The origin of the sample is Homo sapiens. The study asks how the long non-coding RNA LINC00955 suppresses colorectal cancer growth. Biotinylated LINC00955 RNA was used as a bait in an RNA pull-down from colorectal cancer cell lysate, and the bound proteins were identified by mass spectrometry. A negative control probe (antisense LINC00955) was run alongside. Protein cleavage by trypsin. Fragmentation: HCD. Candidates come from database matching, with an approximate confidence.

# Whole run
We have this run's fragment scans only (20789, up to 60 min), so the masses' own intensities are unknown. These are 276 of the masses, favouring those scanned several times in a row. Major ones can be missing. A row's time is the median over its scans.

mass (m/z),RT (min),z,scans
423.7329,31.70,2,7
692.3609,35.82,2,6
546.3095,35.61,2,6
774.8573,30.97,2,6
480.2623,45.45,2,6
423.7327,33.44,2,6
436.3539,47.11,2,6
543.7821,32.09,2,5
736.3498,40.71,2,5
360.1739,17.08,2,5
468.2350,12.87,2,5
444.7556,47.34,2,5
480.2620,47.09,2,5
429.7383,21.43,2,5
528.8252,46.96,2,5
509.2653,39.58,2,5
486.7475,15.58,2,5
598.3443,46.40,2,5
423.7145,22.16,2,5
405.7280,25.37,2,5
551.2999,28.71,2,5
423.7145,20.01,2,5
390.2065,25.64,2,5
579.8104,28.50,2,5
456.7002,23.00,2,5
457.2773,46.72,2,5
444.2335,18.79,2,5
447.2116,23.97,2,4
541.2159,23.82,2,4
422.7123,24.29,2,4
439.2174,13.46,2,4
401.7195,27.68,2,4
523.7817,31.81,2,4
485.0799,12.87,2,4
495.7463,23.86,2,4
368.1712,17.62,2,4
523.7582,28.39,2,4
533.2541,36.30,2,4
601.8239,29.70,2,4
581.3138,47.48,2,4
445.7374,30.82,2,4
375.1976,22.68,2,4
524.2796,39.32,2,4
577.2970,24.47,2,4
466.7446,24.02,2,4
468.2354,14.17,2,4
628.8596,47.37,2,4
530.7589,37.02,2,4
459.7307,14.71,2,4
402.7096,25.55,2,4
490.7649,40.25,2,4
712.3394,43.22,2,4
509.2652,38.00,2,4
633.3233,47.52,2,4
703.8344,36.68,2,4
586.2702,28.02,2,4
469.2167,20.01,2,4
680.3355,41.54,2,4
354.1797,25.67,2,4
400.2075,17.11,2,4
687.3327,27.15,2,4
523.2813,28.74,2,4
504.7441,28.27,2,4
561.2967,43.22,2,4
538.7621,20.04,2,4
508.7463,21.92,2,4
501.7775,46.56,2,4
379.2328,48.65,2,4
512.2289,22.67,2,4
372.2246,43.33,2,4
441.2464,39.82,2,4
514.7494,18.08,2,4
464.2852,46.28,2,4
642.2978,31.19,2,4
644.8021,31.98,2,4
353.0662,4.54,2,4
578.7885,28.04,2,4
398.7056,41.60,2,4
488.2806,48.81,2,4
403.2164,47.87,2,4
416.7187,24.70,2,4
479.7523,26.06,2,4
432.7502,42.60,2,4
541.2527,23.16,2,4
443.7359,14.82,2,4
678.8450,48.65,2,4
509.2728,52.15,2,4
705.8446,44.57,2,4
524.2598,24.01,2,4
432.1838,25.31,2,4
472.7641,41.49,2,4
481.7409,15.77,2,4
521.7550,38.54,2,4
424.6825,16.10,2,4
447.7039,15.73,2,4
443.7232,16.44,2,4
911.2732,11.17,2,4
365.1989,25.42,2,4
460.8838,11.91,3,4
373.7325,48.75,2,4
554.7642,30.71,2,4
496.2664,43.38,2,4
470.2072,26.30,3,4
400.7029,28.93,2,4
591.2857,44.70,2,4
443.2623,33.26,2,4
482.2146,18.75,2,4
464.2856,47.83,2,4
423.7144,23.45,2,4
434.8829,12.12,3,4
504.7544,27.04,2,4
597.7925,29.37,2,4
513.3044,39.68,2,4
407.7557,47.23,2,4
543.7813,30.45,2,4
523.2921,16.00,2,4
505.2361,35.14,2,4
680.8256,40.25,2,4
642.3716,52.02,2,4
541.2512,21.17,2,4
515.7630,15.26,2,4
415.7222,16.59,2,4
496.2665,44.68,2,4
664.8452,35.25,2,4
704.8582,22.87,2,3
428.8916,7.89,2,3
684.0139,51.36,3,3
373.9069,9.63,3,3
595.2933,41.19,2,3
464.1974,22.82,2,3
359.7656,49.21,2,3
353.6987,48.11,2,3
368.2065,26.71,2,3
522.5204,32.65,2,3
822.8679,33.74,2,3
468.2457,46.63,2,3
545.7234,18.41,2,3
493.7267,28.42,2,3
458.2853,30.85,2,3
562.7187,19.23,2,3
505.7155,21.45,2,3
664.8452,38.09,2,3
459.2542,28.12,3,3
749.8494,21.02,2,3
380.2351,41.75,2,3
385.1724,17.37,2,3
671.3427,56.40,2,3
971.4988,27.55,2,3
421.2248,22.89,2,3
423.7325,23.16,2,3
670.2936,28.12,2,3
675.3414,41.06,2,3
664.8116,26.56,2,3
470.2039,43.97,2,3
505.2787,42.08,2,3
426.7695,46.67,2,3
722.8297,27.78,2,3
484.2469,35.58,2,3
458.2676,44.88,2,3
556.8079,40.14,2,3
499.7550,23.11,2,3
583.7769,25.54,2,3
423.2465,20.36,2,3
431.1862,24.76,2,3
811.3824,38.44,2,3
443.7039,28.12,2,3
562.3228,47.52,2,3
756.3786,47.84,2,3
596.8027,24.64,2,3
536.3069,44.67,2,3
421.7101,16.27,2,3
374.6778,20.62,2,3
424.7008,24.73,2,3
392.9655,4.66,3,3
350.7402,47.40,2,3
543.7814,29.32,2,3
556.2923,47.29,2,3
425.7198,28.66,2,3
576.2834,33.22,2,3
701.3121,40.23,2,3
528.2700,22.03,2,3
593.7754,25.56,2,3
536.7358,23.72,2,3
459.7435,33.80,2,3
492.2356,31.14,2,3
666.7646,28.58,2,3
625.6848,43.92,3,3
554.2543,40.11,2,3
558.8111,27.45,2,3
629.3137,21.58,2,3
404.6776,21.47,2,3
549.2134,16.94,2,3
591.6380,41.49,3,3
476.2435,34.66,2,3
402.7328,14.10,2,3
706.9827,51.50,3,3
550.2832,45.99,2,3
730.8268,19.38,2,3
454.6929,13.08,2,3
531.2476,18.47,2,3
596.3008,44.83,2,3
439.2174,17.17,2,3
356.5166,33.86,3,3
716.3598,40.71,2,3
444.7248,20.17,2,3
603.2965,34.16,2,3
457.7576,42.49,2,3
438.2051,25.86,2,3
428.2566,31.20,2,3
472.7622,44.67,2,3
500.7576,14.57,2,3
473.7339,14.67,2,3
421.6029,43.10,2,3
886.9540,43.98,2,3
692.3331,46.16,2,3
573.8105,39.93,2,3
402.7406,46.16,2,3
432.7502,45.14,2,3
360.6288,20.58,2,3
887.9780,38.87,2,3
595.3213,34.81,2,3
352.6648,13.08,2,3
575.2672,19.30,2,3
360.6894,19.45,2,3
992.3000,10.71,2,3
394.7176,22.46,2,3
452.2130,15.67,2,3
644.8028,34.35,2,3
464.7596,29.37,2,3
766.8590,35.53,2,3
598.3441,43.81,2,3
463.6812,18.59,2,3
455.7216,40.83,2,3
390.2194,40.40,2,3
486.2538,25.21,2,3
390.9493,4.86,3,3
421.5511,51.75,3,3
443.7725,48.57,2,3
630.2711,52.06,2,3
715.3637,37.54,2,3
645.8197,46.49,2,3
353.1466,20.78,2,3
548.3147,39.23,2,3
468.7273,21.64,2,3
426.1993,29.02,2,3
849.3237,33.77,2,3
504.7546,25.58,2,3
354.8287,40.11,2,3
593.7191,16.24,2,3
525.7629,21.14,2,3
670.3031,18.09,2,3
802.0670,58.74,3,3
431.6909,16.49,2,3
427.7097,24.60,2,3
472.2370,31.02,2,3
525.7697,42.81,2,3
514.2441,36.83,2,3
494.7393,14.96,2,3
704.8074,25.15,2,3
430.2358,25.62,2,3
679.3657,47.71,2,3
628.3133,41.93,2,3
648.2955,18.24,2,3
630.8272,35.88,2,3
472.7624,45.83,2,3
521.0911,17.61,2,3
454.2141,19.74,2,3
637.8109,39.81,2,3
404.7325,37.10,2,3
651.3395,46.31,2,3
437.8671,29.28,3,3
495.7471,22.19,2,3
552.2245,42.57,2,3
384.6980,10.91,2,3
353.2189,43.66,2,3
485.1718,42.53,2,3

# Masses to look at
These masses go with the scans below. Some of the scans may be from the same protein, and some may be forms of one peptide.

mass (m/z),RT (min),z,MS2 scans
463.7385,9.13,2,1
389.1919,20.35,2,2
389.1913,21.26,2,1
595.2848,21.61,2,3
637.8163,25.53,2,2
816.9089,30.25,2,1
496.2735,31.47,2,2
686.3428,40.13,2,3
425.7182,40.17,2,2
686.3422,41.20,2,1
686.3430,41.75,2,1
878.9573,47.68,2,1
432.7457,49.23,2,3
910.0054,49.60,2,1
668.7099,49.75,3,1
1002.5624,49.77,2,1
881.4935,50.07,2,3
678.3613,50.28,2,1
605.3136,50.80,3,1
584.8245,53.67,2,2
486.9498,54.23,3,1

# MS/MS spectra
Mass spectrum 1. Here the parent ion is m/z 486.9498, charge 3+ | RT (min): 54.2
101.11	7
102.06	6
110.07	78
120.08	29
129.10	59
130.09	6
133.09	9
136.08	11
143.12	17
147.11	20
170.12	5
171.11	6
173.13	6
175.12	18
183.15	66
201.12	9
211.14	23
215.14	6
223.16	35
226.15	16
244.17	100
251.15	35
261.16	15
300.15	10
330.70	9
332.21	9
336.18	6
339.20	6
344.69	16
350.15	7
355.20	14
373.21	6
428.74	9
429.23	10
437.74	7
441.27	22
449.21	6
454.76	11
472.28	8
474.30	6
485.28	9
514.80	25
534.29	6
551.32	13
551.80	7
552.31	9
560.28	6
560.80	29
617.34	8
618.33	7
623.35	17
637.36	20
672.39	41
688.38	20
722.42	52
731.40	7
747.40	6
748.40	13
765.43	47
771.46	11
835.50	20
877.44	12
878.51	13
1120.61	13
Likeliest peptide: KPLPDHVSIVEPK (prob. 99%)
Matched peaks: 244.17 (y2); 110.07 (immonium H); 183.15 (int PL-CO); 129.10 (y1-H2O); 672.39 (y6); 560.80 (y10++); 211.14 (int PL); 688.38 (b6); 147.11 (y1); 226.15 (b2); 344.69 (b6++); 355.20 (y3-H2O); 1120.61 (y10); 551.32 (b5); 454.76 (y8++); 771.46 (y7); 429.23 (b8-NH3++); 428.74 (b8-H2O++); 485.28 (b9-H2O++); 201.12 (int SI); 472.28 (y4); 617.34 (y11++); 551.80 (y10-H2O++); 437.74 (b8++); 101.11 (a1); 350.15 (int PDH); 130.09 (y1-NH3); 449.21 (int PDHV); 102.06 (immonium E); 534.29 (b5-NH3); 373.21 (y3); 560.28 (int PLPDH); 336.18 (b6-NH3++); 173.13 (int SI-CO)

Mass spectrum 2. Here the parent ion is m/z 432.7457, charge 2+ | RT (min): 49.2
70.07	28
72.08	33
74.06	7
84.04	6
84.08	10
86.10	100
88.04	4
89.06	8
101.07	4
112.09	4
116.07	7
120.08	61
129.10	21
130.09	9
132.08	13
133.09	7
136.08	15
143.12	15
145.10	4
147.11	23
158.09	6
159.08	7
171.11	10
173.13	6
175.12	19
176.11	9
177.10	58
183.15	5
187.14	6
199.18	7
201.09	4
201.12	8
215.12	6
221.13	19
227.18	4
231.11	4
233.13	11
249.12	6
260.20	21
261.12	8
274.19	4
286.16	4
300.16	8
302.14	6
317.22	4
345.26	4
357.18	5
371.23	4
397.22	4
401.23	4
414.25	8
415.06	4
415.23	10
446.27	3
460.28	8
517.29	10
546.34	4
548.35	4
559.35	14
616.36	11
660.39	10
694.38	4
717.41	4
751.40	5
Likeliest peptide: FTVAE(cam)LK (prob. 65%); (cam)-FTVAELK (prob. 5%)
Matched peaks under the best match: 86.10 (immonium L/I); 120.08 (immonium F); 72.08 (immonium V); 147.11 (y1); 129.10 (y1-H2O); 260.20 (y2); 221.13 (a2); 143.12 (int VA-CO); 616.36 (y5); 84.08 (immonium K-NH3); 171.11 (int VA); 517.29 (y4); 130.09 (y1-NH3); 300.16 (int E(cam)L); 201.12 (int TV); 74.06 (immonium T); 249.12 (b2); 173.13 (int TV-CO); 357.18 (int VAE(cam)); 717.41 (y6); 401.23 (b4-H2O); 231.11 (b2-H2O); 446.27 (y3)

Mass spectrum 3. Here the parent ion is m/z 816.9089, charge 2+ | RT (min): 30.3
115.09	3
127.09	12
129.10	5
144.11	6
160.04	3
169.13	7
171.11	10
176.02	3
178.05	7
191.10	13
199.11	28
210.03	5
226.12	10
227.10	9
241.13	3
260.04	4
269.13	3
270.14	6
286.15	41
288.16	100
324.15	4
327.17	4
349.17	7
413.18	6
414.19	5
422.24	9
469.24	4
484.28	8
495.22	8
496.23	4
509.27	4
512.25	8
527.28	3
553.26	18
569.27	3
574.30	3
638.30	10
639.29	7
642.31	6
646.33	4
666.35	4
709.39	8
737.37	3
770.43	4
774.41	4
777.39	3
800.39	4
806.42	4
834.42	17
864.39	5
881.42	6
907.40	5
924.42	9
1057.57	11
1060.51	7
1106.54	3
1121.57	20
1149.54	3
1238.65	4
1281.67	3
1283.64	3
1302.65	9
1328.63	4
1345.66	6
Likeliest peptide: GGK(carb)PEPPAM(ox)PQPVPTA (prob. 30%); (carb)-GGKPEPPAM(ox)PQPVPTA (prob. 10%)
Matched peaks under the best match: 288.16 (y3); 286.15 (b3); 199.11 (int PT); 1121.57 (y11); 191.10 (y2); 1057.57 (y11-CH4SO); 226.12 (int PQ); 171.11 (int PT-CO); 638.30 (int PPAM(ox)PQ); 924.42 (b9); 422.24 (int PQPV); 227.10 (int PE); 512.25 (b5); 484.28 (y5); 495.22 (b5-NH3); 709.39 (y7); 270.14 (y3-H2O); 413.18 (int PPAM(ox)); 1345.66 (b13); 907.40 (b9-NH3); 324.15 (int PEP); 1328.63 (b13-NH3); 269.13 (b3-NH3); 777.39 (b8); 1149.54 (b11); 1281.67 (b13-CH4SO)

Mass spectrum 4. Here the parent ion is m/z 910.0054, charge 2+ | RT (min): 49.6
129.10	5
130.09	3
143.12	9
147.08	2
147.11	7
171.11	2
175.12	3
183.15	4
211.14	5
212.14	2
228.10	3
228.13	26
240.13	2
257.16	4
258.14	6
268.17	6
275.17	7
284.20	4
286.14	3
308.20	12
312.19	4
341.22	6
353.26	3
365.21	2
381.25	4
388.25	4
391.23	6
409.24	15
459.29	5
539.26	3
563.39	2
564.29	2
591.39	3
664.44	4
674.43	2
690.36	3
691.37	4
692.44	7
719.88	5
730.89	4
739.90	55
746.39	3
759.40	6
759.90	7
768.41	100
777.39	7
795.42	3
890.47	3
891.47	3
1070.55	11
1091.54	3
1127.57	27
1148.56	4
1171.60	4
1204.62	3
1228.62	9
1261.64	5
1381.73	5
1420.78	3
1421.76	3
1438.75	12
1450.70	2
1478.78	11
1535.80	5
Likeliest peptide: LGLPPLTPEQQE(cam)ALQK (prob. 40%); LGLPPLTPE(cam)QQEALQK (prob. 30%)
Matched peaks under the best match: 768.41 (y13++); 1127.57 (y9); 409.24 (int PPLT); 308.20 (int LPP); 1438.75 (y12); 1228.62 (y10); 143.12 (a2); 759.90 (y13-NH3++); 147.11 (y1); 275.17 (y2); 258.14 (y2-NH3); 268.17 (int GLP); 759.40 (y13-H2O++); 719.88 (y12++); 211.14 (int LP); 459.29 (y4); 1535.80 (y13); 129.10 (y1-H2O); 183.15 (int LP-CO); 381.25 (b4); 388.25 (y3); 284.20 (b3); 257.16 (y2-H2O); 312.19 (int PLT); 591.39 (b6); 353.26 (a4); 130.09 (y1-NH3); 564.29 (y9++); 171.11 (b2); 674.43 (b7-H2O)

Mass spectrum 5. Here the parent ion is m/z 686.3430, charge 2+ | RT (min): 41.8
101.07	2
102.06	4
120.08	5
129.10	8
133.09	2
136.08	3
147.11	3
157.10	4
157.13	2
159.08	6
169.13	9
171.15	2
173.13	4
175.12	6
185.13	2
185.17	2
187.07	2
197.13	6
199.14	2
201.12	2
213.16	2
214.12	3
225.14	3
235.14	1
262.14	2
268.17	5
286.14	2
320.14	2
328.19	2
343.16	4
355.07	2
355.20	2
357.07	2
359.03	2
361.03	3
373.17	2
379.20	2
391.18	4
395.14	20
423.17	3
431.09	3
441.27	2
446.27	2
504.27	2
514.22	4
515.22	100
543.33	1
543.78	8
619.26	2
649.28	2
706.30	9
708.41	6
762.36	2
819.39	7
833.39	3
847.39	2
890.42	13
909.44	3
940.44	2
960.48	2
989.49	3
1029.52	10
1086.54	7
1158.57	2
Likeliest peptide: VGEPVALSEEE(cam)R (prob. 25%); VGEPVALSEE(cam)ER (prob. 25%); VGEPVALSE(cam)EER (prob. 25%)
Matched peaks under the best match: 890.42 (y7); 706.30 (y5); 129.10 (a2); 543.78 (y9++); 1086.54 (y9); 819.39 (y6); 175.12 (y1); 268.17 (int PVA); 157.10 (b2); 102.06 (immonium E); 989.49 (y8); 286.14 (b3)

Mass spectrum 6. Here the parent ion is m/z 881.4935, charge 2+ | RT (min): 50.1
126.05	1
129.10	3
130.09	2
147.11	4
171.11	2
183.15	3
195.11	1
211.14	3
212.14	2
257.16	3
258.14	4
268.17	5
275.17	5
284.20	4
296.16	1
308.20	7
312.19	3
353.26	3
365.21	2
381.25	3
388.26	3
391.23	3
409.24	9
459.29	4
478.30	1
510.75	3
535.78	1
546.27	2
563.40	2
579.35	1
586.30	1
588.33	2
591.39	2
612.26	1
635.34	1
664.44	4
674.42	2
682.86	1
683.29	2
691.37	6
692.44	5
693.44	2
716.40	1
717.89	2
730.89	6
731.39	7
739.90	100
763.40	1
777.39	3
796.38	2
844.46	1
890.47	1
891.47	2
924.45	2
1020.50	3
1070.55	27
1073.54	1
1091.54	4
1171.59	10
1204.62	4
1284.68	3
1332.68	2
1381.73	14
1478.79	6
Likeliest peptide: LGLPPLTPEQQEALQK (prob. 99%)
Matched peaks: 739.90 (y13++); 1070.55 (y9); 1381.73 (y12); 1171.59 (y10); 409.24 (int PPLT); 731.39 (y13-NH3++); 308.20 (int LPP); 691.37 (y12++); 1478.79 (y13); 730.89 (y13-H2O++); 268.17 (int GLP); 275.17 (y2); 147.11 (y1); 258.14 (y2-NH3); 459.29 (y4); 284.20 (b3); 381.25 (b4); 183.15 (int LP-CO); 211.14 (int LP); 353.26 (a4); 257.16 (y2-H2O); 388.26 (y3); 129.10 (y1-H2O); 312.19 (int PLT); 1284.68 (y11); 591.39 (b6); 674.42 (b7-H2O); 171.11 (b2); 130.09 (y1-NH3); 588.33 (y5); 195.11 (int PP); 535.78 (y9++); 844.46 (y7); 586.30 (y10++); 612.26 (int PEQQE); 716.40 (y6); 635.34 (int PPLTPE); 478.30 (b5)

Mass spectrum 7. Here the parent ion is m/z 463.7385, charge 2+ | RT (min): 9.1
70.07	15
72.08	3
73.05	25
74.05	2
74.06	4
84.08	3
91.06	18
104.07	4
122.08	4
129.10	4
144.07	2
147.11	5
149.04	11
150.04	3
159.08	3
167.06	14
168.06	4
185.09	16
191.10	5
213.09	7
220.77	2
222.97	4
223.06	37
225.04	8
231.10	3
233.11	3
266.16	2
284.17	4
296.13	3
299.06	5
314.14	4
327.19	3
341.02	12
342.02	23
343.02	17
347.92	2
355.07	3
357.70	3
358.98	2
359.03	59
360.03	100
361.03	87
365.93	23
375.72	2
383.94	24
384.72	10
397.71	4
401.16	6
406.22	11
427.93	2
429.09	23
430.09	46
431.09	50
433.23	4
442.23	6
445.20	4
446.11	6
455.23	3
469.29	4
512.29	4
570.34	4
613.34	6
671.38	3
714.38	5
Likeliest peptide: DPTTGK(carb)HK (prob. 40%)
Matched peaks: 185.09 (a2); 70.07 (immonium P); 406.22 (y7++); 213.09 (b2); 613.34 (y5); 147.11 (y1); 714.38 (y6); 74.06 (immonium T); 284.17 (y2); 129.10 (y1-H2O); 314.14 (b3); 512.29 (y4); 397.71 (y7-NH3++); 455.23 (prec-NH3++); 296.13 (b3-H2O); 84.08 (immonium K-NH3); 357.70 (y6++); 266.16 (y2-H2O)

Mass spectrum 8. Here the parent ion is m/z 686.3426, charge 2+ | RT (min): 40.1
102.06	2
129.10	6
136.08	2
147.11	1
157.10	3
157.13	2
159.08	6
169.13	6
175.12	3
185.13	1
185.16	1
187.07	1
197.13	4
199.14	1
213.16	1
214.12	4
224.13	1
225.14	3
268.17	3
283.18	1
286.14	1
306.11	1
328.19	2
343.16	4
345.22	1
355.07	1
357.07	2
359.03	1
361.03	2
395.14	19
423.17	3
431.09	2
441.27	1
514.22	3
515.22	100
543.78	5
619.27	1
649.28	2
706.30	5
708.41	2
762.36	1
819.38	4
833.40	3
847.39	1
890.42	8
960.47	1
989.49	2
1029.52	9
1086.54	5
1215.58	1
Likeliest peptide: VGEPVALSEEE(cam)R (prob. 25%); VGEPVALSE(cam)EER (prob. 25%); VGEPVALSEE(cam)ER (prob. 25%)
Matched peaks under the best match: 890.42 (y7); 129.10 (a2); 706.30 (y5); 1086.54 (y9); 543.78 (y9++); 819.38 (y6); 175.12 (y1); 157.10 (b2); 102.06 (immonium E); 989.49 (y8); 286.14 (b3); 619.27 (y4); 1215.58 (y10)

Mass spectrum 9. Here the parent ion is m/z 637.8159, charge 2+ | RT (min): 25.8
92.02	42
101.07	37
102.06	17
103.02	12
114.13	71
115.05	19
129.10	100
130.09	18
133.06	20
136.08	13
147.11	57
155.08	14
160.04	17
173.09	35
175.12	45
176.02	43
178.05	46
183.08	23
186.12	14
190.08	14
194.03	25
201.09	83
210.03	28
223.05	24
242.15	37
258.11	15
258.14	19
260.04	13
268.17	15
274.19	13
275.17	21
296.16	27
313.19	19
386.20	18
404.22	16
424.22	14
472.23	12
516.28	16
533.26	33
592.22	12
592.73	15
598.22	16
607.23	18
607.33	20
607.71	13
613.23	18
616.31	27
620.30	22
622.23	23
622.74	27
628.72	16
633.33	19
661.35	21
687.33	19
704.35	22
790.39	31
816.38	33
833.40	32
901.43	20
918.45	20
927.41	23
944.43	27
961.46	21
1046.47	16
Likeliest peptide: EALQEK(carb)EEQK (prob. 90%)
Matched peaks: 129.10 (y1-H2O); 201.09 (b2); 147.11 (y1); 101.07 (immonium Q); 173.09 (a2); 533.26 (y4); 816.38 (y6-NH3); 833.40 (y6); 296.16 (b3-H2O); 944.43 (y7-NH3); 183.08 (b2-H2O); 704.35 (y5); 961.46 (y7); 275.17 (y2); 313.19 (int ALQ); 258.14 (y2-NH3); 687.33 (y5-NH3); 386.20 (y3-H2O); 130.09 (y1-NH3); 102.06 (a1); 404.22 (y3); 424.22 (b4-H2O); 472.23 (y7-H2O++)

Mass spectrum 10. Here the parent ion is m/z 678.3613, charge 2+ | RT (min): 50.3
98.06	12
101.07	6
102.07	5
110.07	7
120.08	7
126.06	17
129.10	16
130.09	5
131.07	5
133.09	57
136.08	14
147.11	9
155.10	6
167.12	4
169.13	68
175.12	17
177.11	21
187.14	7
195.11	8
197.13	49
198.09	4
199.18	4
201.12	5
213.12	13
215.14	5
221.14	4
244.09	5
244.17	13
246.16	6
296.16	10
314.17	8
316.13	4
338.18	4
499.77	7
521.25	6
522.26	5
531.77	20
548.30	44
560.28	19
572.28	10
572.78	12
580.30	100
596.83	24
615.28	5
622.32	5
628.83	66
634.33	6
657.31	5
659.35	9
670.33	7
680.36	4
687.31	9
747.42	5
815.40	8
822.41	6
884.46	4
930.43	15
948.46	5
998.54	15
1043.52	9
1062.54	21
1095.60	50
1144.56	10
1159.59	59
Likeliest peptide: VPPPW(diox)LIAM(ox)QR (prob. 90%)
Matched peaks: 580.30 (y9++); 169.13 (a2); 628.83 (y10++); 1159.59 (y9); 1095.60 (y9-CH4SO); 197.13 (b2); 548.30 (y9-CH4SO++); 596.83 (y10-CH4SO++); 1062.54 (y8); 531.77 (y8++); 175.12 (y1); 998.54 (y8-CH4SO); 195.11 (int PP); 499.77 (y8-CH4SO++); 521.25 (y4); 101.07 (immonium Q); 634.33 (y5); 747.42 (y6); 948.46 (y7-NH3); 316.13 (int PW(diox)); 167.12 (int PP-CO)

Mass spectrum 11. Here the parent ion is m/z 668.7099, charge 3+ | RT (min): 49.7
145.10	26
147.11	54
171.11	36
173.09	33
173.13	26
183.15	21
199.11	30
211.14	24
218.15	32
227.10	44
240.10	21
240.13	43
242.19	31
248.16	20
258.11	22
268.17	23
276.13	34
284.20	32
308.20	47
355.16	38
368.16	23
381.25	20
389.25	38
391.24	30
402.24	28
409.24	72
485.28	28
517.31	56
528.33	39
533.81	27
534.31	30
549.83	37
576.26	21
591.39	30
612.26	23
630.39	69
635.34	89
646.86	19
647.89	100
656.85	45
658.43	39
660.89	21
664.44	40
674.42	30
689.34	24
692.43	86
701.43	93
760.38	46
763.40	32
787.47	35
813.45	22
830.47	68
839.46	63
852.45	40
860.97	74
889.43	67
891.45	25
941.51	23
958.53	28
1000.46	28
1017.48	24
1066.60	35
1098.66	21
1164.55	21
Relative to scan 6, the neutral mass is about 242.14 Da heavier. Recurring here: scan 6's b2, b3, b4, b6 and y1. Shifted by that mass: that scan's y2 to 517.31 (y4 here), y3 to 630.39 (y5 here), y4 to 701.43 (y6 here), y5 to 830.47 (y7 here), y6 to 958.53 (y8 here).
Likeliest peptide: LGLPPLTPEQQEALQK(carb)AK (prob. 90%)
Matched peaks: 701.43 (y6); 635.34 (int PPLTPE); 692.43 (b7); 860.97 (y15++); 409.24 (int PPLT); 630.39 (y5); 830.47 (y7); 517.31 (y4); 147.11 (y1); 308.20 (int LPP); 656.85 (y11++); 664.44 (a7); 852.45 (y15-NH3++); 355.16 (int PEQ); 389.25 (y3); 171.11 (b2); 218.15 (y2); 284.20 (b3); 674.42 (b7-H2O); 591.39 (b6); 958.53 (y8); 268.17 (int GLP); 941.51 (y8-NH3); 813.45 (y7-NH3); 381.25 (b4)

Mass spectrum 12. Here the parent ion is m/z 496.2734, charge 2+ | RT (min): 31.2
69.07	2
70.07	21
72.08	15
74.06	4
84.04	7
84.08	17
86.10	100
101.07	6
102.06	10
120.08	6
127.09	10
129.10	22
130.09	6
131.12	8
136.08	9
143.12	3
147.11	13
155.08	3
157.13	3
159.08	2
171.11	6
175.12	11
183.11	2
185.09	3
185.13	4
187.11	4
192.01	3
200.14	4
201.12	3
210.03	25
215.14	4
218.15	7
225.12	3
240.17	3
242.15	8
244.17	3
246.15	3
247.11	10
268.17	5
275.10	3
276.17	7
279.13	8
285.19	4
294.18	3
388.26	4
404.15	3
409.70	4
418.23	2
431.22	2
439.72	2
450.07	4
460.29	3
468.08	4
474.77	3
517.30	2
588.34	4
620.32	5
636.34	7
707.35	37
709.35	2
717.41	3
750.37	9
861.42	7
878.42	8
Likeliest peptide: IK(carb)SC(cam)TLAR (prob. 80%); (carb)-IKSC(cam)TLAR (prob. 10%)
Matched peaks under the best match: 86.10 (immonium L/I); 707.35 (y6); 175.12 (y1); 861.42 (y7-NH3); 268.17 (b2-NH3); 620.32 (y5); 285.19 (b2); 74.06 (immonium T); 460.29 (y4); 246.15 (y2); 431.22 (y7-NH3++)

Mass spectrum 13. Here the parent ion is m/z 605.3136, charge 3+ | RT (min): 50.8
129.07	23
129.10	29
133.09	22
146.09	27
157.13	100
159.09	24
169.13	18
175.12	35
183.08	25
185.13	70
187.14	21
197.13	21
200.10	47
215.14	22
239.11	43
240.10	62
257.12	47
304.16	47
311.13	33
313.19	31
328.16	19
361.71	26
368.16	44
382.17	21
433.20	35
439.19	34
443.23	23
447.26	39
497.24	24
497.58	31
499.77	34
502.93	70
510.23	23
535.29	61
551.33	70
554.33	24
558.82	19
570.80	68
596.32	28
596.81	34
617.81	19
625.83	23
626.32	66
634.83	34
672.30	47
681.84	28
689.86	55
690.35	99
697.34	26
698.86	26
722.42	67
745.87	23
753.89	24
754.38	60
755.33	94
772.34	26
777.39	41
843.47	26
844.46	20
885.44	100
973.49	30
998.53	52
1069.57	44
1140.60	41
Likeliest peptide: LAQQQAALLM(cam)QQEER (prob. 40%)
Matched peaks: 157.13 (a2); 185.13 (b2); 304.16 (y2); 672.30 (y5-NH3); 433.20 (y3); 175.12 (y1); 439.19 (y6++); 313.19 (b3)

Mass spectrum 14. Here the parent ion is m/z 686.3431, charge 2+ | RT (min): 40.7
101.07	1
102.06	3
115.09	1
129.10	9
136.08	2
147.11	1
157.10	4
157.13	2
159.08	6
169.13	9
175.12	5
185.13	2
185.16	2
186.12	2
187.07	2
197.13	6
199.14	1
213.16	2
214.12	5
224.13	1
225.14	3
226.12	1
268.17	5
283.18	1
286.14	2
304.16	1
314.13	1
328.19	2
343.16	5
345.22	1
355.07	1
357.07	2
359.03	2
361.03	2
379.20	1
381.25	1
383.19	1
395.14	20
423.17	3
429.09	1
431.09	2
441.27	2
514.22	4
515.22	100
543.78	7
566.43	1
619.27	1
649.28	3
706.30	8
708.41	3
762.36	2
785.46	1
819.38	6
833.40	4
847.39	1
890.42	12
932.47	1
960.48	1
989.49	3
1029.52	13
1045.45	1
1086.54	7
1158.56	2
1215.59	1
Likeliest peptide: VGEPVALSEE(cam)ER (prob. 35%); VGEPVALSE(cam)EER (prob. 35%)
Matched peaks under the best match: 890.42 (y7); 129.10 (a2); 706.30 (y5); 543.78 (y9++); 1086.54 (y9); 819.38 (y6); 175.12 (y1); 268.17 (int PVA); 157.10 (b2); 102.06 (immonium E); 989.49 (y8); 286.14 (b3); 1215.59 (y10); 619.27 (y4); 383.19 (b4); 304.16 (y2); 381.25 (int PVAL)

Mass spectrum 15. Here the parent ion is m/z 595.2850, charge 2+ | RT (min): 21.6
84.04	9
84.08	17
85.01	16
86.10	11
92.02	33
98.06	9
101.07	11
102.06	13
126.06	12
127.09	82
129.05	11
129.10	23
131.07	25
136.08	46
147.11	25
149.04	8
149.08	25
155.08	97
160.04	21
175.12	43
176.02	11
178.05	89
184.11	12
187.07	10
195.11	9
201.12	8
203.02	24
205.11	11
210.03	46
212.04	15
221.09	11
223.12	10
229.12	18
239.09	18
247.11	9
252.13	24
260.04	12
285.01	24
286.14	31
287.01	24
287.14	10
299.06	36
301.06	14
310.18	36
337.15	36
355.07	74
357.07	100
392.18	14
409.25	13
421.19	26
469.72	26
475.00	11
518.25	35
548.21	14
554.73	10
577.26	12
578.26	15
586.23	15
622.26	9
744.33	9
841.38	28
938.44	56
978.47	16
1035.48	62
Likeliest peptide: GPPPPPGD(cam)ENR (prob. 35%); GPPPPPGDE(cam)NR (prob. 35%)
Matched peaks under the best match: 155.08 (b2); 127.09 (a2); 1035.48 (y9); 938.44 (y8); 175.12 (y1); 518.25 (y9++); 841.38 (y7); 469.72 (y8++); 421.19 (y7++); 252.13 (b3); 102.06 (immonium E); 84.04 (immonium E-H2O); 744.33 (y6)

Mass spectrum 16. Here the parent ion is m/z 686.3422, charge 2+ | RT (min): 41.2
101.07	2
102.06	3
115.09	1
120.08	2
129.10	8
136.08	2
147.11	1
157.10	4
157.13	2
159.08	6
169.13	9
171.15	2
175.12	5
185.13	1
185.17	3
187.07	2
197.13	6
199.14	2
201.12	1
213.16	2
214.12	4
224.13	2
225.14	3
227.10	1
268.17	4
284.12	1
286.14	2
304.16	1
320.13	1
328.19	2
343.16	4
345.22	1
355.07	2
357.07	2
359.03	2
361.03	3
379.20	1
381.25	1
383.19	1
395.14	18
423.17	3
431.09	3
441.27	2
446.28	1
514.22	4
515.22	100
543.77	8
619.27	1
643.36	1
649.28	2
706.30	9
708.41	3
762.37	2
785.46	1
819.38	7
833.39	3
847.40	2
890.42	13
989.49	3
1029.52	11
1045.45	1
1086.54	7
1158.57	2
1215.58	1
Likeliest peptide: VGEPVALSEE(cam)ER (prob. 35%); VGEPVALSE(cam)EER (prob. 35%)
Matched peaks under the best match: 890.42 (y7); 706.30 (y5); 129.10 (a2); 543.77 (y9++); 1086.54 (y9); 819.38 (y6); 175.12 (y1); 157.10 (b2); 268.17 (int PVA); 102.06 (immonium E); 989.49 (y8); 286.14 (b3); 381.25 (int PVAL); 619.27 (y4); 304.16 (y2); 1215.58 (y10); 284.12 (int GEP); 383.19 (b4)

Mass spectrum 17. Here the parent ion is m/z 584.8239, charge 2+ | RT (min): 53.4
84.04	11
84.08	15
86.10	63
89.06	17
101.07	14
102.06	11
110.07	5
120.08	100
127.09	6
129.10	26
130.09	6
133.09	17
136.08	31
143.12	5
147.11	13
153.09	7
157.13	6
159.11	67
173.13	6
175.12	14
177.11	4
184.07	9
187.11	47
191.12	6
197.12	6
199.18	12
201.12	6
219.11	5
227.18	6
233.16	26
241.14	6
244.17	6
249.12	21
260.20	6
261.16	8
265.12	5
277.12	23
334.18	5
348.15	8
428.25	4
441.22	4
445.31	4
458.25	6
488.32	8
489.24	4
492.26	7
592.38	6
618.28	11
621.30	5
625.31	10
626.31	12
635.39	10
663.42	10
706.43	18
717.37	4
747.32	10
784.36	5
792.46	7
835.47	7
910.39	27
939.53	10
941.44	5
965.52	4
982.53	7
Likeliest peptide: SVFEAFGK(carb)IK (prob. 90%)
Matched peaks: 120.08 (immonium F); 159.11 (a2); 86.10 (immonium L/I); 187.11 (b2); 129.10 (y1-H2O); 277.12 (int FE); 249.12 (int FE-CO); 706.43 (y6); 84.08 (immonium K-NH3); 147.11 (y1); 84.04 (immonium E-H2O); 102.06 (immonium E); 635.39 (y5); 348.15 (int FEA); 488.32 (y4); 835.47 (y7); 982.53 (y8); 191.12 (int AF-CO); 130.09 (y1-NH3); 260.20 (y2); 334.18 (b3); 219.11 (int AF); 965.52 (y8-NH3)

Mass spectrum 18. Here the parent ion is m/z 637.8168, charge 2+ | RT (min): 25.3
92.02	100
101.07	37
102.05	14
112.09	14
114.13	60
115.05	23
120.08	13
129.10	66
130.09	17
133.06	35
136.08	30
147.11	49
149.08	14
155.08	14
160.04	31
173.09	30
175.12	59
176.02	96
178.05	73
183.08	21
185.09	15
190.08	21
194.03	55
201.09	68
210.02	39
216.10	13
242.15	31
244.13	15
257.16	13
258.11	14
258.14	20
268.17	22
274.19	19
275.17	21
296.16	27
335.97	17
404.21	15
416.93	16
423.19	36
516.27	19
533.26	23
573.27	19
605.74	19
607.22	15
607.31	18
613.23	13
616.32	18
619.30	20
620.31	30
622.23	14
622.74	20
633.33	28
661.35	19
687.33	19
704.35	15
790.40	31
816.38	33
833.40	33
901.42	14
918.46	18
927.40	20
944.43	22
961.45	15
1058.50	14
Same precursor as scan 9. Recurring here: scan 9's b2, y1, y2, y3, y4, y5, y6 and y7.
Likeliest peptide: EALQEK(carb)EEQK (prob. 90%)
Matched peaks: 201.09 (b2); 129.10 (y1-H2O); 147.11 (y1); 101.07 (immonium Q); 816.38 (y6-NH3); 833.40 (y6); 173.09 (a2); 296.16 (b3-H2O); 533.26 (y4); 944.43 (y7-NH3); 275.17 (y2); 183.08 (b2-H2O); 258.14 (y2-NH3); 687.33 (y5-NH3); 130.09 (y1-NH3); 404.21 (y3); 961.45 (y7); 704.35 (y5); 102.05 (a1); 257.16 (y2-H2O)

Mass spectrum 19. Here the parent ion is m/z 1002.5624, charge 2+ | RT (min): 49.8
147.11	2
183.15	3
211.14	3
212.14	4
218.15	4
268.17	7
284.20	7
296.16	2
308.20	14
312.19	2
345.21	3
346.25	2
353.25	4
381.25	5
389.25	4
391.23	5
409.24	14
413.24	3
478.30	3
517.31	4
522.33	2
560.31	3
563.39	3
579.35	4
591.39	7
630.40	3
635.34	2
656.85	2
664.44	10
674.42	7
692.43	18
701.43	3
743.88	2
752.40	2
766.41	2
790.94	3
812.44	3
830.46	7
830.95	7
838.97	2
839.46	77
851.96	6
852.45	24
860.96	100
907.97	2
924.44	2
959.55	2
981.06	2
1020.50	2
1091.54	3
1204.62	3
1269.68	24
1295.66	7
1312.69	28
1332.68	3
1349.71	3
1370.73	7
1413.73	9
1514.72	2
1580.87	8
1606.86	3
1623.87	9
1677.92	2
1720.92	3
The same neutral mass as scan 11, in a different charge state and at about the same time. Shared peaks include scan 11's b7, y1, y2, y3, y4, y6, y11++ and y15++.
Likeliest peptide: LGLPPLTPEQQEALQK(carb)AK (prob. 90%)
Matched peaks: 860.96 (y15++); 1312.69 (y11); 852.45 (y15-NH3++); 692.43 (b7); 409.24 (int PPLT); 308.20 (int LPP); 664.44 (a7); 1623.87 (y14); 1413.73 (y12); 1295.66 (y11-NH3); 284.20 (b3); 268.17 (int GLP); 674.42 (b7-H2O); 591.39 (b6); 851.96 (y15-H2O++); 381.25 (b4); 389.25 (y3); 218.15 (y2); 353.25 (a4); 517.31 (y4); 812.44 (y14++); 478.30 (b5); 563.39 (a6); 211.14 (int LP); 183.15 (int LP-CO); 1606.86 (y14-NH3); 701.43 (y6); 1720.92 (y15); 635.34 (int PPLTPE); 147.11 (y1); 656.85 (y11++); 312.19 (int PLT)

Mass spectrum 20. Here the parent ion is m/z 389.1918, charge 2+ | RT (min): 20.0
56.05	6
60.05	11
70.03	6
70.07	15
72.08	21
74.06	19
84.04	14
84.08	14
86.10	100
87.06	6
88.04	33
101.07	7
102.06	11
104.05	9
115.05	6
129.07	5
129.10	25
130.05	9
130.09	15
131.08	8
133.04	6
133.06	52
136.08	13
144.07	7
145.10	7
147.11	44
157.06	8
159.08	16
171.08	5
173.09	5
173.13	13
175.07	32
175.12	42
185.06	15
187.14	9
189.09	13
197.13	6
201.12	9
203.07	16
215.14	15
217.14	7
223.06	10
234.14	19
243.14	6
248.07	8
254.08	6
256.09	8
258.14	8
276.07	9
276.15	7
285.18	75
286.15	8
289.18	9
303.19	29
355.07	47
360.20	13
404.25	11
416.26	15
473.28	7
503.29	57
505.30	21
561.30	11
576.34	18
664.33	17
Likeliest peptide: SESELGR (prob. 45%)
Matched peaks: 86.10 (immonium L/I); 175.12 (y1); 84.04 (immonium E-H2O); 189.09 (a2); 102.06 (immonium E); 561.30 (y5); 60.05 (a1)

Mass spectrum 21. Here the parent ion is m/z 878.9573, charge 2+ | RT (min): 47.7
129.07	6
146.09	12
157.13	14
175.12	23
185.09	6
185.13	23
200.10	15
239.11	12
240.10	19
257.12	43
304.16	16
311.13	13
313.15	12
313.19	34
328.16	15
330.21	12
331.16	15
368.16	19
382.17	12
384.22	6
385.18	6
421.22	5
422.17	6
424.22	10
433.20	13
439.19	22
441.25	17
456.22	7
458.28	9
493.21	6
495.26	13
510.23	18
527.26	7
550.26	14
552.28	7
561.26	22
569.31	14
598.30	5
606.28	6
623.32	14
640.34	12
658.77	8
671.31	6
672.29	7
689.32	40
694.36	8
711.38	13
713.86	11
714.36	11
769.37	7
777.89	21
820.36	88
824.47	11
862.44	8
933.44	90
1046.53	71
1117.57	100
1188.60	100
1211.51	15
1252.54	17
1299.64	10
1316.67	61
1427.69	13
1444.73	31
Likeliest peptide: LAQQQAALLMQQEER (prob. 99%)
Matched peaks: 1188.60 (y10); 1117.57 (y9); 933.44 (y7); 820.36 (y6); 1046.53 (y8); 1316.67 (y11); 257.12 (int QQ); 689.32 (y5); 313.19 (b3); 1444.73 (y12); 175.12 (y1); 185.13 (b2); 561.26 (y4); 777.89 (y13-H2O++); 441.25 (b4); 304.16 (y2); 328.16 (int AQQ); 200.10 (int AQ); 569.31 (b5); 623.32 (b6-NH3); 157.13 (a2); 433.20 (y3); 711.38 (b7); 1427.69 (y12-NH3); 640.34 (b6); 824.47 (b8); 714.36 (y12-NH3++); 713.86 (y12-H2O++); 1299.64 (y11-NH3); 424.22 (b4-NH3); 694.36 (b7-NH3); 552.28 (b5-NH3); 672.29 (y5-NH3); 671.31 (y5-H2O); 384.22 (int QAAL)

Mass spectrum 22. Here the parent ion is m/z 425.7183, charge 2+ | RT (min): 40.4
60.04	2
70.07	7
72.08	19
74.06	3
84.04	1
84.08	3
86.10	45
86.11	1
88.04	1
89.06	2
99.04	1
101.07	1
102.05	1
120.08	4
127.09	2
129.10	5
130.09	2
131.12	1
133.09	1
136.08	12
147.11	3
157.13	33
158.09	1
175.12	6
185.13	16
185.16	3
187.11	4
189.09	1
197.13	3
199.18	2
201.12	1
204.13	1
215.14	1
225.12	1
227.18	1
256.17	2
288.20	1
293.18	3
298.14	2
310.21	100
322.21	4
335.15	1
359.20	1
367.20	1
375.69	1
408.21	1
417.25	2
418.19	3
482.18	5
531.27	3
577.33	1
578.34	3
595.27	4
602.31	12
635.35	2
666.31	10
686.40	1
Likeliest peptide: ALAIM(ox)C(cam)R (prob. 99%)
Matched peaks: 86.10 (immonium L/I); 157.13 (a2); 185.13 (b2); 602.31 (y5-CH4SO); 666.31 (y5); 175.12 (y1); 482.18 (y3); 595.27 (y4); 531.27 (y4-CH4SO); 418.19 (y3-CH4SO); 256.17 (b3); 298.14 (y4++); 158.09 (y1-NH3); 335.15 (y2)

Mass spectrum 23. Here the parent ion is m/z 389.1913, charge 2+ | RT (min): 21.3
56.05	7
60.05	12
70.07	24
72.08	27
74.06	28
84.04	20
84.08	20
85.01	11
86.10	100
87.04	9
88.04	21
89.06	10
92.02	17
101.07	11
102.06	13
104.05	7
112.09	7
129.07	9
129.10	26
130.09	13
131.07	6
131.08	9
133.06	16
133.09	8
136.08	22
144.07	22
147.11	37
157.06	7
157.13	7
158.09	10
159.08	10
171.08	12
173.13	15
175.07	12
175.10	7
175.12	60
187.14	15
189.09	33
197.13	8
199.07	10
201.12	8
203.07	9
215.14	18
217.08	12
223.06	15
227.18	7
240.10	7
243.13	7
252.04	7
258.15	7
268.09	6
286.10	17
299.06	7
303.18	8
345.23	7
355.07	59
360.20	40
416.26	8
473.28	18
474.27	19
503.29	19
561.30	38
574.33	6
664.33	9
Likeliest peptide: DTSGLER (prob. 60%)
Matched peaks: 86.10 (immonium L/I); 175.12 (y1); 561.30 (y5); 189.09 (a2); 74.06 (immonium T); 88.04 (a1); 84.04 (immonium E-H2O); 474.27 (y4); 286.10 (b3-H2O); 102.06 (immonium E); 217.08 (b2); 60.05 (immonium S); 199.07 (b2-H2O); 158.09 (y1-NH3); 258.15 (int SGL); 112.09 (immonium R-NH3)

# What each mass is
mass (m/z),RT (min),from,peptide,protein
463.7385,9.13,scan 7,DPTTGK(carb)HK (only a guess),"PUF60, if the peptide is right"
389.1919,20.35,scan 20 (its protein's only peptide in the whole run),SESELGR (only a guess),"MICOS10, if the peptide is right (rests on one peptide)"
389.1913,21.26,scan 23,DTSGLER (uncertain),-
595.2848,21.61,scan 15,GPPPPPGD(cam)ENR (only a guess),"SF3B2, if the peptide is right"
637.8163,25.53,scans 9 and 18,EALQEK(carb)EEQK,SF3B2
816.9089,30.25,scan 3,GGK(carb)PEPPAM(ox)PQPVPTA (only a guess),"RPS3, if the peptide is right"
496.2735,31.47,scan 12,IK(carb)SC(cam)TLAR (site uncertain),PUF60
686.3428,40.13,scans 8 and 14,VGEPVALSEE(cam)ER (only a guess),"SF3B2, if the peptide is right"
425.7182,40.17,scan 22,ALAIM(ox)C(cam)R,PUF60
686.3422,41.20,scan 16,VGEPVALSEE(cam)ER (only a guess),"SF3B2, if the peptide is right"
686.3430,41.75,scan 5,VGEPVALSEEE(cam)R (only a guess),"SF3B2, if the peptide is right"
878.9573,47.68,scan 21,LAQQQAALLMQQEER,SF3B2
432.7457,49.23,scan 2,FTVAE(cam)LK (uncertain),"SF3B2, if the peptide is right"
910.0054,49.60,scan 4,LGLPPLTPEQQE(cam)ALQK (only a guess),"PUF60, if the peptide is right"
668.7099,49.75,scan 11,LGLPPLTPEQQEALQK(carb)AK,PUF60
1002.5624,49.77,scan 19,LGLPPLTPEQQEALQK(carb)AK,PUF60
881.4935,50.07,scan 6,LGLPPLTPEQQEALQK,PUF60
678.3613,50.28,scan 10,VPPPW(diox)LIAM(ox)QR,SF3B2
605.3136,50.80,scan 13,LAQQQAALLM(cam)QQEER (only a guess),"SF3B2, if the peptide is right"
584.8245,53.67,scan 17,SVFEAFGK(carb)IK,PUF60
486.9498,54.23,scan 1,KPLPDHVSIVEPK,RPS3

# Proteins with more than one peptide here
- Scans 6, 11, 12, 17, 19 and 22: 5 peptides of Poly(U)-binding-splicing factor PUF60 (PUF60, Q9UHX1). These scans cover residues 54-71, 124-130 and 244-259 of its 559 residues. Scans 4 and 7 may belong here too.
- Scans 9, 10, 18 and 21: 3 peptides of Splicing factor 3B subunit 2 (SF3B2, Q13435). These scans cover residues 149-163, 538-547 and 628-638 of its 895 residues. Scans 2, 5, 8, 13, 14, 15 and 16 may belong here too.